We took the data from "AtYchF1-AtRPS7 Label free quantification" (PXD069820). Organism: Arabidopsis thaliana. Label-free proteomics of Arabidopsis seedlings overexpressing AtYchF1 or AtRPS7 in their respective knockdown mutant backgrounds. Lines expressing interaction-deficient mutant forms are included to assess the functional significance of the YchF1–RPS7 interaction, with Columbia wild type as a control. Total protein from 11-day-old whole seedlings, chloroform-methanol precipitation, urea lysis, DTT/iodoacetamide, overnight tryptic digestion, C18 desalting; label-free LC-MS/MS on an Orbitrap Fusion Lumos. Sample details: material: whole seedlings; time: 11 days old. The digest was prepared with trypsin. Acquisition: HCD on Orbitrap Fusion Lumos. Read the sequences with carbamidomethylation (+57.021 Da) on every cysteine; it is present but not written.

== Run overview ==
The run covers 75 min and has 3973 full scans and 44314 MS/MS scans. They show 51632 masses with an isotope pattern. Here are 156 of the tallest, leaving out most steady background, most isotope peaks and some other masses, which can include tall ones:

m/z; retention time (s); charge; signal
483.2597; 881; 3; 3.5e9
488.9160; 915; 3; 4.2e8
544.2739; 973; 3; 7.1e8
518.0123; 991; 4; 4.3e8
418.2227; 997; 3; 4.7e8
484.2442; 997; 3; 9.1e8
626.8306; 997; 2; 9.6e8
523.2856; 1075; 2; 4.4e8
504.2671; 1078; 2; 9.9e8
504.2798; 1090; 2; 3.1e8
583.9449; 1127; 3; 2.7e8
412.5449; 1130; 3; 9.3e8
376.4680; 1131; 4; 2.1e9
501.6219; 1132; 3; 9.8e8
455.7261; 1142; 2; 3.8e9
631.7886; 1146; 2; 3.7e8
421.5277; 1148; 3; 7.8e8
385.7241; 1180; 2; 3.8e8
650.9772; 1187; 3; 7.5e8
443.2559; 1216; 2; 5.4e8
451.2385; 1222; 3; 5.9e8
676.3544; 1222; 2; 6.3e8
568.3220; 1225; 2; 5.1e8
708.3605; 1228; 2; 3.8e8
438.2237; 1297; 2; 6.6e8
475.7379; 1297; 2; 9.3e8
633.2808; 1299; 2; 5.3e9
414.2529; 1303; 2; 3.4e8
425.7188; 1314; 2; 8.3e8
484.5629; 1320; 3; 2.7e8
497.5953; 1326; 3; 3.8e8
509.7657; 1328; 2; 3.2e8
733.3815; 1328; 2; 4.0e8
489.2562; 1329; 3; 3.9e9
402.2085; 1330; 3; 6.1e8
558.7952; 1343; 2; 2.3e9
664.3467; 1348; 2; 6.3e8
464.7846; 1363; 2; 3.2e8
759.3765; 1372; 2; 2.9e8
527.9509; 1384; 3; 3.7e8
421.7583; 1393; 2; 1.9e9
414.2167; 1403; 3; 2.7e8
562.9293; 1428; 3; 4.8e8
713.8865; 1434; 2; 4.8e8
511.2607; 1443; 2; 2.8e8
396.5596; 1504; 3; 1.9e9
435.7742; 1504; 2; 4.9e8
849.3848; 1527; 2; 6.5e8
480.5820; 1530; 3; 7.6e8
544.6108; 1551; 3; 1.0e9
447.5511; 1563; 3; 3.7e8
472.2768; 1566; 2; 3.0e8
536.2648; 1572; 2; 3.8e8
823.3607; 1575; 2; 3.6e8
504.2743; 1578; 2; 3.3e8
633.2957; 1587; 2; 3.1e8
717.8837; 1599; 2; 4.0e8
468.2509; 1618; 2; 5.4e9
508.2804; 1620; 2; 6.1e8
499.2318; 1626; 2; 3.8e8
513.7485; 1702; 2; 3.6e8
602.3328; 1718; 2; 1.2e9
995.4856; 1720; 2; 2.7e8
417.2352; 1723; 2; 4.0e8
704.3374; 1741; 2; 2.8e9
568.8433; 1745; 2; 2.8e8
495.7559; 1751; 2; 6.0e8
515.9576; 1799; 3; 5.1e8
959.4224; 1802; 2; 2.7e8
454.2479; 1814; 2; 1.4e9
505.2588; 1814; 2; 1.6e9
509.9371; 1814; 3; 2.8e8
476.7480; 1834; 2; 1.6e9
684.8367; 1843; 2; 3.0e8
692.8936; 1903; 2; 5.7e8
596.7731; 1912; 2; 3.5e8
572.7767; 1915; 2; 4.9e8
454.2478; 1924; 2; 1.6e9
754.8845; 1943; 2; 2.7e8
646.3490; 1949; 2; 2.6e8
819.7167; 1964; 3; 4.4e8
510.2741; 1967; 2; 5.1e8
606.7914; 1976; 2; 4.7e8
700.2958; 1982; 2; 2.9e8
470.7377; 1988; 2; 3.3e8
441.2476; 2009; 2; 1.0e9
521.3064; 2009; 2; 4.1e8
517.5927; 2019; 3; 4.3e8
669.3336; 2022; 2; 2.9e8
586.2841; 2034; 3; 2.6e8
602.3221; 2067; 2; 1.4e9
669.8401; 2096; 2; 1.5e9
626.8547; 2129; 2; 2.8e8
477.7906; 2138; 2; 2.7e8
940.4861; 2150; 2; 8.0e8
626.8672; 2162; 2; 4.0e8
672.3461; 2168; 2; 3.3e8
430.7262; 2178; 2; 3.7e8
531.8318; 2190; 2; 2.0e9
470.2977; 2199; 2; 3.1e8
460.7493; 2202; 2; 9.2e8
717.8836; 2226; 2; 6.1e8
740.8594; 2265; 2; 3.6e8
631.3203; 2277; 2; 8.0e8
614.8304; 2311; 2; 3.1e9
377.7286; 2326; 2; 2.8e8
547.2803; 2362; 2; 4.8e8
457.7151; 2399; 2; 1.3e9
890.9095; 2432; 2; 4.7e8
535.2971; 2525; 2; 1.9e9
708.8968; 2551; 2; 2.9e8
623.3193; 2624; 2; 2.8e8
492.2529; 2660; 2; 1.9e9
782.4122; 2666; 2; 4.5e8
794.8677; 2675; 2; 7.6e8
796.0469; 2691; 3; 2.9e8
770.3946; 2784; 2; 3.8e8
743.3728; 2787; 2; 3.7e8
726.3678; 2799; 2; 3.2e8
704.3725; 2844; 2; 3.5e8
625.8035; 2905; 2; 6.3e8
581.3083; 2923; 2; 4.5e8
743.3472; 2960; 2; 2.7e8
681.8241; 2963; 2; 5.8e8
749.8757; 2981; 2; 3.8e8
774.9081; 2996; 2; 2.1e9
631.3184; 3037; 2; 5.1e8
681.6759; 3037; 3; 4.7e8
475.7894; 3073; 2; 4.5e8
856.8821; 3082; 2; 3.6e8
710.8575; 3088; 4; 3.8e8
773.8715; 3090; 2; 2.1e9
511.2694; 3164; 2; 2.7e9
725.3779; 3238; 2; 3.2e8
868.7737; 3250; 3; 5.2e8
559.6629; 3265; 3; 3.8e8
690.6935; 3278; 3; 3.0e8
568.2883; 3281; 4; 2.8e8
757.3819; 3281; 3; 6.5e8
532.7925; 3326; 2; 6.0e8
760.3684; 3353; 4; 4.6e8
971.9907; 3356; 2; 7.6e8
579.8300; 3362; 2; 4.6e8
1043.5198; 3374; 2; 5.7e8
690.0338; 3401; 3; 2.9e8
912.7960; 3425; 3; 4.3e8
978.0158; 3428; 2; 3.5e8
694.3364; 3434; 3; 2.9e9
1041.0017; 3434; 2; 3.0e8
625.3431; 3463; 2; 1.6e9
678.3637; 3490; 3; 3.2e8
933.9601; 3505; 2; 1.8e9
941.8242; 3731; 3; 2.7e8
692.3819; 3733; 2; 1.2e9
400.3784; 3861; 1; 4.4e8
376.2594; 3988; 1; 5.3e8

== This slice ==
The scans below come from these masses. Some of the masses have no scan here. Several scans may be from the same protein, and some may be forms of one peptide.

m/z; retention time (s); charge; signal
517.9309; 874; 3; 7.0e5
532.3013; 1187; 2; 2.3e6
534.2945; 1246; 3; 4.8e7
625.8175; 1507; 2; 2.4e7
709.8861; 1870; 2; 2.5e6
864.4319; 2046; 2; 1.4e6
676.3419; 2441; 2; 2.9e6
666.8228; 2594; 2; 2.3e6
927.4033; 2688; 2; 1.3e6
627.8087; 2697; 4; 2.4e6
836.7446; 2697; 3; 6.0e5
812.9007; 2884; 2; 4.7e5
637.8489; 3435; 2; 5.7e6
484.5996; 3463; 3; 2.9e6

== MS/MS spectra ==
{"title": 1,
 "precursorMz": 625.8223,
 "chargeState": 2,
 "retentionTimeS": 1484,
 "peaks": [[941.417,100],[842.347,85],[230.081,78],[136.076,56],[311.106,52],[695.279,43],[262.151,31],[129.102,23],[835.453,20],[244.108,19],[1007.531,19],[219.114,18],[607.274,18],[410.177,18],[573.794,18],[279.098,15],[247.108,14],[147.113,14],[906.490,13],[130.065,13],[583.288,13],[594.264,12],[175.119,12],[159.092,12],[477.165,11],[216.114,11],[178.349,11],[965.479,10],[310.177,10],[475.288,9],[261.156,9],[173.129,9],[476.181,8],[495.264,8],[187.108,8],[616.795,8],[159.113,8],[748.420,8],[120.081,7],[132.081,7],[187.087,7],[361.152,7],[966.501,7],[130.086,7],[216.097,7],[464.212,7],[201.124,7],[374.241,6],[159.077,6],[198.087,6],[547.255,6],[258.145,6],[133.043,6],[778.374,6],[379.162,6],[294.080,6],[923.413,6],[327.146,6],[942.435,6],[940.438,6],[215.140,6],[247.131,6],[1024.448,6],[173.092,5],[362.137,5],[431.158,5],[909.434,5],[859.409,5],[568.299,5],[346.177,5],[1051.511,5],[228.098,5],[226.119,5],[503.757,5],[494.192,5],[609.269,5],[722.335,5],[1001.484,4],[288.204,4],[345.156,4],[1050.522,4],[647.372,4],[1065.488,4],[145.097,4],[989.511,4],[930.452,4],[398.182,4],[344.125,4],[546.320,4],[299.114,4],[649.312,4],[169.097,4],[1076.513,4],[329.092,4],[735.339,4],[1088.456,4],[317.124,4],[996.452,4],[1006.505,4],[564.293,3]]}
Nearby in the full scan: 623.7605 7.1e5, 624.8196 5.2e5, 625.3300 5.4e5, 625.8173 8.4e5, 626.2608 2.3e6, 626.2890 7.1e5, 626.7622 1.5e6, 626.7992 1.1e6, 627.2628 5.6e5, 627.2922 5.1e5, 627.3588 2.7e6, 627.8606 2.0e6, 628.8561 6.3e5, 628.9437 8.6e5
Top candidate: GWTASTTATIGGK
Reliability: firm, 99%
Source protein: Thiohydroximate-O-sulfate sulfur/sulfate-lyase (nitrile-forming) NSP4 (NSP4, O04316)
Marked peaks: y1-H2O (129.102) | y1-NH3 (130.086) | y1 (147.113) | imm(W) (159.092) | y2-NH3 (187.108) | a2 (216.114) | b2 (244.108) | y3 (261.156) | b3-H2O (327.146) | b3 (345.156) | y4 (374.241) | b4-H2O (398.182) | y5 (475.288) | y11-H2O^2 (495.264) | y6 (546.320) | y7 (647.372) | y8 (748.420) | y9 (835.453) | y10 (906.490) | y11 (1007.531)
Further peaks fit a co-eluting peptide: YM[Oxidation]VFACSDSR (2+), giving y1 (175.119) | y2 (262.151) | b2 (311.106) | b3 (410.177) | y4 (464.212) | y6 (695.279) | y7 (842.347) | y8 (941.417) | y9 (1088.456)

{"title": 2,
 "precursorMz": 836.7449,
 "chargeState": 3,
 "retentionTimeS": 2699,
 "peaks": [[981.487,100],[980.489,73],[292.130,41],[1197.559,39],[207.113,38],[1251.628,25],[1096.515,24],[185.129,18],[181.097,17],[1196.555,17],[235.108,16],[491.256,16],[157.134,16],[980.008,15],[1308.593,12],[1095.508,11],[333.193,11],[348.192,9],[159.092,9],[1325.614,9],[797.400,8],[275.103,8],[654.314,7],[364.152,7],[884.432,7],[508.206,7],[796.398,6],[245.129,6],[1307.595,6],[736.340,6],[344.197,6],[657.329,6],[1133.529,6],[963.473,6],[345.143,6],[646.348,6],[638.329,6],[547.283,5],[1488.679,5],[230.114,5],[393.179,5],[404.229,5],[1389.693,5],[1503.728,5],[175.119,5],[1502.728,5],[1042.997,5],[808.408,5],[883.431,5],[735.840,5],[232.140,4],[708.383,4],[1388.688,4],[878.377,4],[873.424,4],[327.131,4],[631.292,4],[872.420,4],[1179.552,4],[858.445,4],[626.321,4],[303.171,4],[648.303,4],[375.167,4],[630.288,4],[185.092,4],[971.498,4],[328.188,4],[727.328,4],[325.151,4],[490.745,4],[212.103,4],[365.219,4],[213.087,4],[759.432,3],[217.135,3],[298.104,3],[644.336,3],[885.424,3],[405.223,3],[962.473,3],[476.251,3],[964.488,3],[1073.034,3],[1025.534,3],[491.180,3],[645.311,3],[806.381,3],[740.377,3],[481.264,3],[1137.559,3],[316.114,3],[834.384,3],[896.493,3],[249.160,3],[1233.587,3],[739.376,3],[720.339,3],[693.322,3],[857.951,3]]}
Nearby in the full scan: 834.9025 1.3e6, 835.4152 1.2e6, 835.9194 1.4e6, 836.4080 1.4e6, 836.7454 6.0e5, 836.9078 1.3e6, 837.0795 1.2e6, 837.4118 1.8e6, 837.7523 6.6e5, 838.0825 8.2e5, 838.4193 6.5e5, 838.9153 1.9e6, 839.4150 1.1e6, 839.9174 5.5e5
Top candidate: SFEADPFVINHPEEHLVSVEGR
Reliability: firm, 99%
Source protein: Thiohydroximate-O-sulfate sulfur/sulfate-lyase (nitrile-forming) NSP4 (NSP4, O04316)
Marked peaks: y1 (175.119) | y3^2 (181.097) | a2 (207.113) | y2 (232.140) | b2 (235.108) | int. EAD-H2O (298.104) | int. EAD (316.114) | int. PFV (344.197) | b3 (364.152) | y5 (547.283) | y11^2 (626.321) | y6 (646.348) | int. PFVINH (708.383) | y7 (759.432) | y14^2 (808.408) | y15^2 (857.951) | y8 (896.493) | y17-NH3^2 (971.498) | y17^2 (980.008) | b17^2 (981.487) | y9 (1025.534) | y19^2 (1073.034) | y20^2 (1137.559) | y11 (1251.628) | y12 (1388.688) | y12+i (1389.693) | y13 (1502.728) | y13+i (1503.728)

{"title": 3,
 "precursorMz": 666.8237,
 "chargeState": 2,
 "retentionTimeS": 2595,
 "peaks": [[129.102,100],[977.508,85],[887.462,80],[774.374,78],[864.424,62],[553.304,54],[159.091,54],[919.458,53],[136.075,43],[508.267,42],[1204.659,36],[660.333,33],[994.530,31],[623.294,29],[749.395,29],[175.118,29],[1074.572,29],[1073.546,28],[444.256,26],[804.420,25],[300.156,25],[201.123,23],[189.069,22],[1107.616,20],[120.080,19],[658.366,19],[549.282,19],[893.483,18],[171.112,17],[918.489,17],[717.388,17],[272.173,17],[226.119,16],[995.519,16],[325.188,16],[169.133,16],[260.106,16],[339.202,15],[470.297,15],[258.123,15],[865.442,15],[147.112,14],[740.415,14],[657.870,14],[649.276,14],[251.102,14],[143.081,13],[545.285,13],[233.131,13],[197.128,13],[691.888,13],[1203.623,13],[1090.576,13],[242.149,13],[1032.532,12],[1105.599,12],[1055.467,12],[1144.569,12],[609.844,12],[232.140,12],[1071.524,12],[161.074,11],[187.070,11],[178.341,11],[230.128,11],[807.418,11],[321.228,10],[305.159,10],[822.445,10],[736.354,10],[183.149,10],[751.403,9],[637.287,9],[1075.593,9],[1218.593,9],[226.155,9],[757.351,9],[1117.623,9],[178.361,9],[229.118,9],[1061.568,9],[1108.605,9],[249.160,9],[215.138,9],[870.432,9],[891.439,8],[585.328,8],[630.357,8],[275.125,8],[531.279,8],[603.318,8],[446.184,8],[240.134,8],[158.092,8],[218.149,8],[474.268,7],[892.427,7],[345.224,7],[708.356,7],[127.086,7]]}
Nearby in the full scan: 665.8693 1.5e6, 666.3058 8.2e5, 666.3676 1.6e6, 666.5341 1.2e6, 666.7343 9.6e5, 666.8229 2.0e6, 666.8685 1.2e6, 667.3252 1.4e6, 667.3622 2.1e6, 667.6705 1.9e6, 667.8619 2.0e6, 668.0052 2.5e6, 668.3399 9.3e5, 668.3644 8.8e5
Top candidate: GMAWLNGEEIGR
Reliability: firm, 99%
Source protein: Beta-galactosidase 10 (BGAL10, Q9FN08)
Marked peaks: y1-NH3 (158.092) | imm(W) (159.091) | a2 (161.074) | y1 (175.118) | b2 (189.069) | y2 (232.140) | b3 (260.106) | int. EIG (300.156) | y3 (345.224) | b4 (446.184) | y4 (474.268) | y5 (603.318) | y6 (660.333) | y7-NH3 (757.351) | y7 (774.374) | y8-NH3 (870.432) | y8 (887.462) | y9 (1073.546) | y10 (1144.569)
Further peaks fit a co-eluting peptide: DLKLDSIVMGSR (2+), giving b2 (229.118) | b4 (470.297) | y5 (549.282) | b5 (585.328) | y7 (749.395) | y8 (864.424) | y9 (977.508) | y10 (1105.599)

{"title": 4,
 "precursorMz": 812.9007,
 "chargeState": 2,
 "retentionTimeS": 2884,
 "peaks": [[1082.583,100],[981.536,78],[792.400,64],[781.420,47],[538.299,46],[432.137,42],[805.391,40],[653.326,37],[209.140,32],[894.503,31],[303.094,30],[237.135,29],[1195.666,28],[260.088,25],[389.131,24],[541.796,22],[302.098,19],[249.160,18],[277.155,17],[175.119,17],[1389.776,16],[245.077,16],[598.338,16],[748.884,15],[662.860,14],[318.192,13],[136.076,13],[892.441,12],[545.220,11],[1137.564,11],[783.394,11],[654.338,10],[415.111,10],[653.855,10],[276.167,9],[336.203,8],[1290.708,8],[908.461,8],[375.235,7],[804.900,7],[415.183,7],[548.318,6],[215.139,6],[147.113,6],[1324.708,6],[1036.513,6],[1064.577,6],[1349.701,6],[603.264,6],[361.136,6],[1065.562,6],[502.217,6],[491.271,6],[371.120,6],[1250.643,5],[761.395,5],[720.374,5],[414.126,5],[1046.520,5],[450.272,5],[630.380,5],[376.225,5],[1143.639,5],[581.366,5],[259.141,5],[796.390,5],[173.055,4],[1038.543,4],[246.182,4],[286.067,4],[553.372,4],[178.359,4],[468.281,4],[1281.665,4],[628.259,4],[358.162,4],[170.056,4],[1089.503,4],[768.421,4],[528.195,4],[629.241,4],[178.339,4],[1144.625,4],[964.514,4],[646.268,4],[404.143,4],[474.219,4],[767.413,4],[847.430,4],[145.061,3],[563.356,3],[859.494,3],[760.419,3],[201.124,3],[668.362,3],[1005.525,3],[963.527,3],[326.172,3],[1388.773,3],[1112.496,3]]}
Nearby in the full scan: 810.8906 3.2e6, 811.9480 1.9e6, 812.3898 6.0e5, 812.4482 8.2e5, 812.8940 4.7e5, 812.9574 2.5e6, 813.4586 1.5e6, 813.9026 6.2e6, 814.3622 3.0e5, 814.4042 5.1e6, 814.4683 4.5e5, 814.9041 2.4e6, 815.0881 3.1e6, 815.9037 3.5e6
Top candidate: unassigned
Part of the spectrum fits: IYVLTQFNSASLNR (2+), giving y1 (175.119) | b2 (277.155) | b3 (376.225) | y7 (761.395) | y8 (908.461) | y9 (1036.513) | y10 (1137.564) | y11 (1250.643)

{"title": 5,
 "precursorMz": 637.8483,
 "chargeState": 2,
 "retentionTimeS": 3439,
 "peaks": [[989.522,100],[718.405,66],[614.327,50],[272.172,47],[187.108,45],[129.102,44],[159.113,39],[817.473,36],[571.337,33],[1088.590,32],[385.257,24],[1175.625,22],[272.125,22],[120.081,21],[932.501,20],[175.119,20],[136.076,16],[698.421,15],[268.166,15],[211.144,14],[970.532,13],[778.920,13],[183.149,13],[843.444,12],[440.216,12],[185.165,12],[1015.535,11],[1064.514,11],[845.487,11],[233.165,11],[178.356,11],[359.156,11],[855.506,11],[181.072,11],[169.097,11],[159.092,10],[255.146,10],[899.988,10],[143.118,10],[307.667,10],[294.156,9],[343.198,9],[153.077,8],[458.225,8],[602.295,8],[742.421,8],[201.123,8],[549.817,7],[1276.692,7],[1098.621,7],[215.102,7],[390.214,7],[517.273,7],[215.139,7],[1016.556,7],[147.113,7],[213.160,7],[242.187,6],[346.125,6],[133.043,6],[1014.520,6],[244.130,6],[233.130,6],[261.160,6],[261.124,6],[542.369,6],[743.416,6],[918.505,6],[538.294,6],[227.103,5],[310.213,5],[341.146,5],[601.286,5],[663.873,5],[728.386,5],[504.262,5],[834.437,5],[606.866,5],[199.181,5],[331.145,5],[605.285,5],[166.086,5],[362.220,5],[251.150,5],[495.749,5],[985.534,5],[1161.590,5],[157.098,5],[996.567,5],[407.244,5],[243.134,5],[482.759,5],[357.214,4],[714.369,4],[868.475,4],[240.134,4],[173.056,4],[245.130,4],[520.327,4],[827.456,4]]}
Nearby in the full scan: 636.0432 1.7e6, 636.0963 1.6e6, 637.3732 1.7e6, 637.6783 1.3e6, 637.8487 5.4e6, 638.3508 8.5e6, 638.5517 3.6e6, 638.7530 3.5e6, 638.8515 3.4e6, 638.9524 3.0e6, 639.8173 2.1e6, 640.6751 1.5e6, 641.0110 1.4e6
Top candidate: VSVGDVFWIPR
Reliability: firm, 99%
Source protein: Vicilin-like seed storage protein At2g28490 (At2g28490, Q9SK09)
Marked peaks: imm(F) (120.081) | int. VG-CO (129.102) | int. VG (157.098) | imm(W) (159.092) | a2 (159.113) | b2-H2O (169.097) | int. GD (173.056) | y1 (175.119) | int. IP-CO (183.149) | b2 (187.108) | int. IP (211.144) | int. DV (215.102) | int. SVG (244.130) | y2-NH3 (255.146) | b3-H2O (268.166) | int. VGD (272.125) | y2 (272.172) | b4 (343.198) | int. SVGD (359.156) | y3 (385.257) | b5-H2O (440.216) | b5 (458.225) | y4 (571.337) | y5 (718.405) | y6 (817.473) | y7 (932.501) | y8 (989.522) | y9 (1088.590) | y10 (1175.625)

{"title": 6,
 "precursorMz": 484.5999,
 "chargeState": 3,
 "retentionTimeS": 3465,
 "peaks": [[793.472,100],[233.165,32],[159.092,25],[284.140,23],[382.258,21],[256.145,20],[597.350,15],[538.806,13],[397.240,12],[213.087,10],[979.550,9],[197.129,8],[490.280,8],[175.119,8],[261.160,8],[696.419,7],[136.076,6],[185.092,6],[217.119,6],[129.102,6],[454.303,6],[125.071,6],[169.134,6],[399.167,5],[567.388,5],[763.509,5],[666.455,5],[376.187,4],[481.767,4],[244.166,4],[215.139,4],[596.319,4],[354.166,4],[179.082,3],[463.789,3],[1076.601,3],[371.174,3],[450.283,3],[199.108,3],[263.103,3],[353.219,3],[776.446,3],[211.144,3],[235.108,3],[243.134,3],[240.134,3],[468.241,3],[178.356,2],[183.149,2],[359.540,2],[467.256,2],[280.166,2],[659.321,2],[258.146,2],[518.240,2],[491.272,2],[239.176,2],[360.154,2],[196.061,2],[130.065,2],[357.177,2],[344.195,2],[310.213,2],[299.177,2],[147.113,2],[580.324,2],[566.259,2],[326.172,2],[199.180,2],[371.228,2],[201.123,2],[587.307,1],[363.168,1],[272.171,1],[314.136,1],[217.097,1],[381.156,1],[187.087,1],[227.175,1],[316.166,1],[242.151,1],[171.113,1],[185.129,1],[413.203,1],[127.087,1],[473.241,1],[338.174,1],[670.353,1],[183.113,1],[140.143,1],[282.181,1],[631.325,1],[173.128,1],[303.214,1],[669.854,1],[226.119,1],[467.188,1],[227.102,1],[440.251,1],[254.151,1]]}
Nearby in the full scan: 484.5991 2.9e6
Top candidate: LFDPWPVFFKR
Reliability: firm, 99%
Source protein: ATP synthase small subunit 6-A, mitochondrial (ATP6, P0DO44)
Marked peaks: imm(W) (159.092) | int. PV-CO (169.134) | y1 (175.119) | int. DP-CO (185.092) | int. PV (197.129) | int. DP (213.087) | a2 (233.165) | int. FD-CO (235.108) | int. PW-CO (256.145) | b2 (261.160) | int. FD (263.103) | int. PW (284.140) | y4^2 (299.177) | y2 (303.214) | int. PVF (344.195) | y8^3 (359.540) | int. FDP (360.154) | b3 (376.187) | y6^2 (397.240) | int. DPW (399.167) | y3 (450.283) | b4 (473.241) | y7-NH3^2 (481.767) | y7^2 (490.280) | y8^2 (538.806) | y4-NH3 (580.324) | y9^2 (596.319) | y4 (597.350) | a5 (631.325) | b5 (659.321) | y10^2 (669.854) | y10^2+i (670.353) | y5 (696.419) | y6-NH3 (776.446) | y6 (793.472) | y7 (979.550) | y8 (1076.601)

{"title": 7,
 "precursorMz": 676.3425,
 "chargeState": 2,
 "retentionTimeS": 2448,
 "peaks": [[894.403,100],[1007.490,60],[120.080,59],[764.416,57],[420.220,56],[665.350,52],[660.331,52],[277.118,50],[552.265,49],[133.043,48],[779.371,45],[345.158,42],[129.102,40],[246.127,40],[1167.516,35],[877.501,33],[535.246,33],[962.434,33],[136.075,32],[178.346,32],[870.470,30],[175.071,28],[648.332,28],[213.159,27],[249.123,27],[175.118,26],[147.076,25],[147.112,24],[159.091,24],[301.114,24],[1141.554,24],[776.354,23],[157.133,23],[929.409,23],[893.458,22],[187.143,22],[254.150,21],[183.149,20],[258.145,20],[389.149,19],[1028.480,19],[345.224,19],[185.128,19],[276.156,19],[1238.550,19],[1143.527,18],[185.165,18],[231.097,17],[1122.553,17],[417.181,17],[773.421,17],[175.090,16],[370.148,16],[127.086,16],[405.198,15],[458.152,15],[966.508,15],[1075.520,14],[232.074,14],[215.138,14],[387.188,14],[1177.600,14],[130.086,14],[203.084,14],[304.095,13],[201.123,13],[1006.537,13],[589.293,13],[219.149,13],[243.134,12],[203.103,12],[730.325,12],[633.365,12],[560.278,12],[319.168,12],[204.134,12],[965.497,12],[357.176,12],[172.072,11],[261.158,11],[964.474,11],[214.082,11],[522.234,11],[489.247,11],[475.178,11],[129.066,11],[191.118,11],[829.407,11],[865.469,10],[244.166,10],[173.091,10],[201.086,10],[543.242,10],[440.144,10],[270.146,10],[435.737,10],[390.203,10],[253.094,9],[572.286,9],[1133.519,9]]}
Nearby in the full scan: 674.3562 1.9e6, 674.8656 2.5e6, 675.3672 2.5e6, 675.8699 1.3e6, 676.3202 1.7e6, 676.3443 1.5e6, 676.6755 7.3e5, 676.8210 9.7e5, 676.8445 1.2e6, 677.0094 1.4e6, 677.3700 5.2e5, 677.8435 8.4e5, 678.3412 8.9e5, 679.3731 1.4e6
Top candidate: SSGNELVIFEEK
Reliability: firm, 99%
Source protein: Beta-galactosidase 10 (BGAL10, Q9FN08)
Marked peaks: imm(F) (120.080) | y1-H2O (129.102) | y1-NH3 (130.086) | a2 (147.076) | y1 (147.112) | b2 (175.071) | b3-H2O (214.082) | y2-H2O (258.145) | y2 (276.156) | int. GNE (301.114) | int. NEL (357.176) | y3-H2O (387.188) | y3 (405.198) | b5-NH3 (458.152) | b5 (475.178) | y4 (552.265) | y5 (665.350) | y6 (764.416) | y7 (877.501) | y8 (1006.537) | y10 (1177.600)
Further peaks fit a co-eluting peptide: FEIWDTAGQER (2+), giving y1 (175.118) | b2 (277.118) | b3 (390.203) | y5 (560.278) | y7 (776.354) | y8 (962.434) | y9 (1075.520)

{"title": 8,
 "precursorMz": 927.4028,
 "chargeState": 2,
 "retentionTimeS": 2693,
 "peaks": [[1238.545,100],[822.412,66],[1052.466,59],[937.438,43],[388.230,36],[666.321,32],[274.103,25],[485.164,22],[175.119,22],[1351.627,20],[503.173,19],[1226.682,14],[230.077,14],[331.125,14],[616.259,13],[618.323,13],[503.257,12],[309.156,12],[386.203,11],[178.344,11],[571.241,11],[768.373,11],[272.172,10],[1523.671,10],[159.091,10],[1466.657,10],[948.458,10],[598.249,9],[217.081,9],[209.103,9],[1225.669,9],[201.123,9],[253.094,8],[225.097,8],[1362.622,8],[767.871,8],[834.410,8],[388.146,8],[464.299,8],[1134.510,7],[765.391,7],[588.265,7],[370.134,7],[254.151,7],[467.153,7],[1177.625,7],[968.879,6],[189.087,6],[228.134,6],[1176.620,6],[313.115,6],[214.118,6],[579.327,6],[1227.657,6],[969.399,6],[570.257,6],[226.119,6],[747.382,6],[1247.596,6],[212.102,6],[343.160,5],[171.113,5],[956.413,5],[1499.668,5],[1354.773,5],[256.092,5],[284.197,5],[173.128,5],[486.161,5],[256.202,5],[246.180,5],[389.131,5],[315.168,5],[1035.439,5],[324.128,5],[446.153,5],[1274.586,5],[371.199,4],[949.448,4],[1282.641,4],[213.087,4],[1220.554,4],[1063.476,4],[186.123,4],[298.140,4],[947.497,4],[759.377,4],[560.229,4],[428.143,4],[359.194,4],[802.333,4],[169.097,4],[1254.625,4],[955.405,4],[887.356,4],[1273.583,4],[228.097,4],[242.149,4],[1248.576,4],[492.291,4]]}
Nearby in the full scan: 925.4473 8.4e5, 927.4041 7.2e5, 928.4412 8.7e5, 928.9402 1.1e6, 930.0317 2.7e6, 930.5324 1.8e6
Top candidate: GGDTGDIWDDGVYDNVR
Reliability: firm, 99%
Source protein: Thiohydroximate-O-sulfate sulfur/sulfate-lyase (nitrile-forming) NSP4 (NSP4, O04316)
Marked peaks: imm(W) (159.091) | y1 (175.119) | int. NV-CO (186.123) | int. DT-CO (189.087) | int. NV (214.118) | int. DT (217.081) | b3 (230.077) | int. GDT-H2O (256.092) | int. GDT (274.103) | b4-H2O (313.115) | b4 (331.125) | b5-H2O (370.134) | b5 (388.146) | y3 (388.230) | int. DTGD (389.131) | b6-H2O (485.164) | b6 (503.173) | y4 (503.257) | a7 (588.265) | b7-H2O (598.249) | b7 (616.259) | y5 (666.321) | y6-H2O (747.382) | y6 (765.391) | b8 (802.333) | y7 (822.412) | y8 (937.438) | y9-NH3 (1035.439) | y9 (1052.466) | y10 (1238.545) | y11 (1351.627) | y12 (1466.657) | y13 (1523.671)

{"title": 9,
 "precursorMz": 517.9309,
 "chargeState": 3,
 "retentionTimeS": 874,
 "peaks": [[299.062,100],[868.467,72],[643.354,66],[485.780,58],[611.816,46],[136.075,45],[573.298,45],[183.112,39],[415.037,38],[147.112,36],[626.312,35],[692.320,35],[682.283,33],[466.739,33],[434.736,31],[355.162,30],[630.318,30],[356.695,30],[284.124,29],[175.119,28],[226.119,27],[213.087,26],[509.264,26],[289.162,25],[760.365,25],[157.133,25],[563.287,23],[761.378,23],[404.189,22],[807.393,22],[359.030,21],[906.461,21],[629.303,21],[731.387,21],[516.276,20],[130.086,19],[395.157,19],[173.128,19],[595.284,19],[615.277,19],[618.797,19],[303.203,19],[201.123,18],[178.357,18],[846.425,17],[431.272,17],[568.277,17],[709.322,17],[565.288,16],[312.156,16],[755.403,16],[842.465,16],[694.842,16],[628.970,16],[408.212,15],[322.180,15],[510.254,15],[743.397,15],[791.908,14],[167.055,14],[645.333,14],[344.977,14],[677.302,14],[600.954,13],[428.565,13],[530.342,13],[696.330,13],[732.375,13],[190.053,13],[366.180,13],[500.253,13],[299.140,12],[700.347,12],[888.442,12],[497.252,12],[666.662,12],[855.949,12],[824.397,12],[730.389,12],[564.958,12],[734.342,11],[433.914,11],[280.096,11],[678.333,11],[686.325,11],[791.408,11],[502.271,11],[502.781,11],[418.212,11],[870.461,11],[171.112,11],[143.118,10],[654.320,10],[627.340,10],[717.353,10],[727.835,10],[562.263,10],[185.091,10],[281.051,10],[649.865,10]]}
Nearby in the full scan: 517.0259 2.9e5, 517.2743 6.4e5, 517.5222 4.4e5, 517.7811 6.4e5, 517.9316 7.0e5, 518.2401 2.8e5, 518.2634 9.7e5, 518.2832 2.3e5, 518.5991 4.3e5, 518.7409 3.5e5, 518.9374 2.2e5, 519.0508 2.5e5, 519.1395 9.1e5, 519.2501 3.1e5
Top candidate: VTEPDAAPQPDGAKR
Reliability: firm, 99%
Source protein: hypothetical protein (AT9943_LOCUS5034, A0A7G2E565)
Marked peaks: a2 (173.128) | y1 (175.119) | b2-H2O (183.112) | b2 (201.123) | b3-H2O (312.156) | y6^2 (322.180) | y12^3 (408.212) | y4 (431.272) | y8^2 (434.736) | y11^2 (563.287) | y12^2 (611.816) | y6 (643.354) | y8 (868.467)

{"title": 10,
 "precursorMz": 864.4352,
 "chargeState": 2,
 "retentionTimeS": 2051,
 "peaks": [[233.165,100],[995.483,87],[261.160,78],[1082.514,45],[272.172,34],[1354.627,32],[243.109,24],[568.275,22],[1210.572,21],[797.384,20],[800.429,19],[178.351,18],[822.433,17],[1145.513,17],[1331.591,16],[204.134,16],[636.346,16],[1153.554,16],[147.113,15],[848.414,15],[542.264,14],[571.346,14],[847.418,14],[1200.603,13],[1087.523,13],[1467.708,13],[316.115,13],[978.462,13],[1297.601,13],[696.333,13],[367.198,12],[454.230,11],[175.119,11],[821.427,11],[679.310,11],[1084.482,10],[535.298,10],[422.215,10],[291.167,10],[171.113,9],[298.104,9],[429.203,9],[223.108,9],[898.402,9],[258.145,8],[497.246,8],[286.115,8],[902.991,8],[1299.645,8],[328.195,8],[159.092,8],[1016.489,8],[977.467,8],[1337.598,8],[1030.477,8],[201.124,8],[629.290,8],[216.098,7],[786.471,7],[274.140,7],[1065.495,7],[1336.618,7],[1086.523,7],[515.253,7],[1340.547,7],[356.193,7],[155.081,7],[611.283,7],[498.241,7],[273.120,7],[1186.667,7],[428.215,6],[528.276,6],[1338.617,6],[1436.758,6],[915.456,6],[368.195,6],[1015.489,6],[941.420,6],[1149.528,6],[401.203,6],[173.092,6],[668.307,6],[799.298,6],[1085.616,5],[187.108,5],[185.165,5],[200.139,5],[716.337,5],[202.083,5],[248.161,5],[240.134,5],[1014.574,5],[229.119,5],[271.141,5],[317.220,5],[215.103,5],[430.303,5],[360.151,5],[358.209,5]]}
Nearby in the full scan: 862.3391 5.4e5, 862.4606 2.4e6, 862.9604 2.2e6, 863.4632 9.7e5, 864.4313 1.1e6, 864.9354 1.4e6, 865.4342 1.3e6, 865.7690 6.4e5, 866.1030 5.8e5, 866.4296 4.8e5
Top candidate: FLLGSGASPTTQNSYGK
Reliability: firm, 99%
Source protein: hypothetical protein (At3g09890, A0A384KNF9)
Marked peaks: y1 (147.113) | int. LG (171.113) | y2-NH3 (187.108) | int. NS (202.083) | y2 (204.134) | int. SGA (216.098) | a2 (233.165) | int. LGS-H2O (240.134) | int. QN (243.109) | int. LGS (258.145) | b2 (261.160) | int. GSGA (273.120) | y3 (367.198) | int. PTTQ (428.215) | y4 (454.230) | y9^2 (498.241) | y5 (568.275) | int. PTTQNS (629.290) | y6-NH3 (679.310) | y6 (696.333) | y7 (797.384) | y9-H2O (977.467) | y9-NH3 (978.462) | y9 (995.483) | y10-NH3 (1065.495) | y10 (1082.514) | y11 (1153.554) | y12 (1210.572) | y13 (1297.601) | y14-H2O (1336.618) | y14-NH3 (1337.598) | y14 (1354.627) | y15 (1467.708)

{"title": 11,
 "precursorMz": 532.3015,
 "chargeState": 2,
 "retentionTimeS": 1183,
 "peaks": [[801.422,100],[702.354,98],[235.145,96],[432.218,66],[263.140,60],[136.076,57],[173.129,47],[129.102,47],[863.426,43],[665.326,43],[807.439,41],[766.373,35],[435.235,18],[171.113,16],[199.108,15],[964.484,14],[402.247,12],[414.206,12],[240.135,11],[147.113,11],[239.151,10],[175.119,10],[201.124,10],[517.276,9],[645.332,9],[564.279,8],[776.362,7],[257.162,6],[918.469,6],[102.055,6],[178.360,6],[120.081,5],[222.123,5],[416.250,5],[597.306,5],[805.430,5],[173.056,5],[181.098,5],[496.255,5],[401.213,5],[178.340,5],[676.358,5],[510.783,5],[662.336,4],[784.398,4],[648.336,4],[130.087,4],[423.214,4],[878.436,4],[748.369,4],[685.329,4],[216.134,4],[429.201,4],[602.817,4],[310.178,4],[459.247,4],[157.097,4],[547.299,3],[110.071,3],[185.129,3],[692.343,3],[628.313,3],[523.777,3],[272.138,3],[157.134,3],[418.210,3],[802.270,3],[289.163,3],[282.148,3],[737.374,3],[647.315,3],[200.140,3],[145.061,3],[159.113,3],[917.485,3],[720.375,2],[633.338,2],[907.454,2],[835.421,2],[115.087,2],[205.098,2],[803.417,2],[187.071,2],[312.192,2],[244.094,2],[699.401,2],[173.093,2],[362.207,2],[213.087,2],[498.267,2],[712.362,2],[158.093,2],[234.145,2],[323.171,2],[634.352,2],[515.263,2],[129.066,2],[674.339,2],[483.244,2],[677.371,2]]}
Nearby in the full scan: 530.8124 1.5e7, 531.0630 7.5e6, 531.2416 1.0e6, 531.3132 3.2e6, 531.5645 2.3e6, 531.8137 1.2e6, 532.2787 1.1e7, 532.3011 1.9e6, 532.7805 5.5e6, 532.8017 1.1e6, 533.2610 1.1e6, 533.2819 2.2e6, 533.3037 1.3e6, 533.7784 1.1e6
Top candidate: KQPLTWYK
Reliability: good, 90%
Source protein: Beta-galactosidase 10 (BGAL10, Q9FN08) (or a close relative)
Marked peaks: y1-H2O (129.102) | y1-NH3 (130.087) | imm(Y) (136.076) | y1 (147.113) | b2-H2O (239.151) | b2-NH3 (240.135) | b2 (257.162) | y2 (310.178) | b7^2 (459.247) | y3 (496.255) | y4 (597.306) | y6 (807.439) | b7 (917.485) | y7-NH3 (918.469)
Further peaks fit a co-eluting peptide: VYVGQDLNR (2+), giving y1 (175.119) | b2 (263.140) | y2 (289.163) | b3 (362.207) | y3 (402.247) | y4 (517.276) | y5 (645.332) | y6 (702.354) | y7 (801.422) | y8 (964.484)

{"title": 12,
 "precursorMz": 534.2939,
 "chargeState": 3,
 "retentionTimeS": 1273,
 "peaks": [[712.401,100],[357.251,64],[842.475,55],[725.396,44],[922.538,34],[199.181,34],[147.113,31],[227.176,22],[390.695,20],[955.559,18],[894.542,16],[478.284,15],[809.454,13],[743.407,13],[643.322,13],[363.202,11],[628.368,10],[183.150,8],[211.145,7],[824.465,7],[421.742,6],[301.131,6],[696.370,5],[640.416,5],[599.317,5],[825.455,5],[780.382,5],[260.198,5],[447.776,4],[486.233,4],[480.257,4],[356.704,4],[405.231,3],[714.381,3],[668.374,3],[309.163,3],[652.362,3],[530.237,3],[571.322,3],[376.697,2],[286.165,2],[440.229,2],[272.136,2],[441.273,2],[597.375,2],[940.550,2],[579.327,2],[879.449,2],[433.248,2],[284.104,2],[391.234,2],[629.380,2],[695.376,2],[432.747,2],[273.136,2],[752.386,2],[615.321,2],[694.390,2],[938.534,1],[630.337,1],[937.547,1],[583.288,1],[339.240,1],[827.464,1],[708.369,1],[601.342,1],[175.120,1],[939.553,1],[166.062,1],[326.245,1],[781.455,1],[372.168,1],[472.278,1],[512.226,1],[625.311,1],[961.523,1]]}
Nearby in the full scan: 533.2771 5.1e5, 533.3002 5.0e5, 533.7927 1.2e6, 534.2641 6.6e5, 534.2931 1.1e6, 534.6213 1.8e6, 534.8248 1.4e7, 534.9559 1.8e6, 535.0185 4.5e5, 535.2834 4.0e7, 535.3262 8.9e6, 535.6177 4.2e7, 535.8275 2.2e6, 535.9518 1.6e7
Top candidate: AIRCYLKLHDSPK
Reliability: good, 90%
Source protein: N-terminal acetyltransferase A complex auxiliary subunit NAA15 (NAA15, Q8VZM1)
Marked peaks: y1 (147.113) | y5 (583.288) | y6 (696.370) | y7 (824.465) | y8 (937.547)
Further peaks fit a co-eluting peptide: ILVDRDPIK (2+), giving b2 (227.176) | y2 (260.198) | b3 (326.245) | y3 (357.251) | b4 (441.273) | y4 (472.278) | b5 (597.375) | b6 (712.401) | y6 (743.407) | b7 (809.454) | y7 (842.475) | b8 (922.538) | y8 (955.559)

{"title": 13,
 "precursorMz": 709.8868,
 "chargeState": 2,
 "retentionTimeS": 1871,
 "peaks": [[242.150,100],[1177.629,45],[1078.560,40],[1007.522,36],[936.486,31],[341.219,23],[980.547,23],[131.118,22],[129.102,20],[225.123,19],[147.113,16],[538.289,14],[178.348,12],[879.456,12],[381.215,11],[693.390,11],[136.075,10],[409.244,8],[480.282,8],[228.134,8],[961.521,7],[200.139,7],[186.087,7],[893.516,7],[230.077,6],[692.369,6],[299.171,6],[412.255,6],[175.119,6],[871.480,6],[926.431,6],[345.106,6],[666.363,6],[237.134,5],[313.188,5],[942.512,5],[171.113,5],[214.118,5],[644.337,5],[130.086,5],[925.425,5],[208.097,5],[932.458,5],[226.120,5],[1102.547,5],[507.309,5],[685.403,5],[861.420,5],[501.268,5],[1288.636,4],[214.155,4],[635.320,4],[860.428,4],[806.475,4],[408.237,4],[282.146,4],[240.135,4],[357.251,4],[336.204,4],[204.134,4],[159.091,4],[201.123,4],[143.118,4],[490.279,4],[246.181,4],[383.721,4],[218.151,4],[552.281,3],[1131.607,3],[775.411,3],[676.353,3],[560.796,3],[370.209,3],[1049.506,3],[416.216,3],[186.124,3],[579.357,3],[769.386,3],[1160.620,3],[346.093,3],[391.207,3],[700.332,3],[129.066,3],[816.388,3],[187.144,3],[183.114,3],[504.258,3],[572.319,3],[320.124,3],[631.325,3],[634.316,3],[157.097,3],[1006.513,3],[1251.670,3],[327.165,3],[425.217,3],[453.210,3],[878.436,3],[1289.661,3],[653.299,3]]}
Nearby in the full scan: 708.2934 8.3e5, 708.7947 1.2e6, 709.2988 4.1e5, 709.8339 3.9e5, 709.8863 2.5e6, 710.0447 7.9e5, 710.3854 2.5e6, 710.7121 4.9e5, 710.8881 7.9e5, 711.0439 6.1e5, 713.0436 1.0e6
Top candidate: IQVAAGGNGIEYVK
Reliability: firm, 99%
Source protein: Thiohydroximate-O-sulfate sulfur/sulfate-lyase (nitrile-forming) NSP4 (NSP4, O04316)
Marked peaks: int. AG (129.066) | y1-H2O (129.102) | y1-NH3 (130.086) | imm(Y) (136.075) | int. VA-CO (143.118) | y1 (147.113) | int. VA (171.113) | int. AGG (186.087) | int. QV-CO (200.139) | a2 (214.155) | b2-NH3 (225.123) | int. QV (228.134) | b2 (242.150) | y2 (246.181) | int. QVA (299.171) | b3 (341.219) | int. QVAA (370.209) | y3 (409.244) | b4 (412.255) | y10^2 (504.258) | y4 (538.289) | y13-H2O^2 (644.337) | y8 (879.456) | y9 (936.486) | y10 (1007.522) | y11 (1078.560) | y12 (1177.629) | y13-NH3 (1288.636)

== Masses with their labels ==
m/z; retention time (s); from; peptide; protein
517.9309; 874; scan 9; VTEPDAAPQPDGAKR; hypothetical protein (A0A7G2E565)
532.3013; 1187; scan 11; KQPLTWYK; BGAL10 (or a close relative)
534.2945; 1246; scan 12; AIRCYLKLHDSPK; NAA15
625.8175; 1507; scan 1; GWTASTTATIGGK; NSP4
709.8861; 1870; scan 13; IQVAAGGNGIEYVK; NSP4
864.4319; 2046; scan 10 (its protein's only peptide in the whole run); FLLGSGASPTTQNSYGK; hypothetical protein (A0A384KNF9) (rests on one peptide)
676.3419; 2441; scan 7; SSGNELVIFEEK; BGAL10
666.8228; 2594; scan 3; GMAWLNGEEIGR; BGAL10
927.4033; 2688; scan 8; GGDTGDIWDDGVYDNVR; NSP4
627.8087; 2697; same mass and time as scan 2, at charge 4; SFEADPFVINHPEEHLVSVEGR; NSP4
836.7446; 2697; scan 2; SFEADPFVINHPEEHLVSVEGR; NSP4
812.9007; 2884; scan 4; not assigned; -
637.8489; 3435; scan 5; VSVGDVFWIPR; At2g28490
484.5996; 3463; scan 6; LFDPWPVFFKR; ATP6

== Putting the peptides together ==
- Scans 1, 2, 8 and 13: 4 peptides of Thiohydroximate-O-sulfate sulfur/sulfate-lyase (nitrile-forming) NSP4 (NSP4, O04316). These scans cover residues 28-41, 62-83, 158-174 and 580-592 of its 619 residues.
- Scans 3, 7 and 11: 3 peptides of Beta-galactosidase 10 (BGAL10, Q9FN08). These scans cover residues 622-629, 651-662 and 713-724 of its 741 residues. 1 of the peptides could also come from a close relative.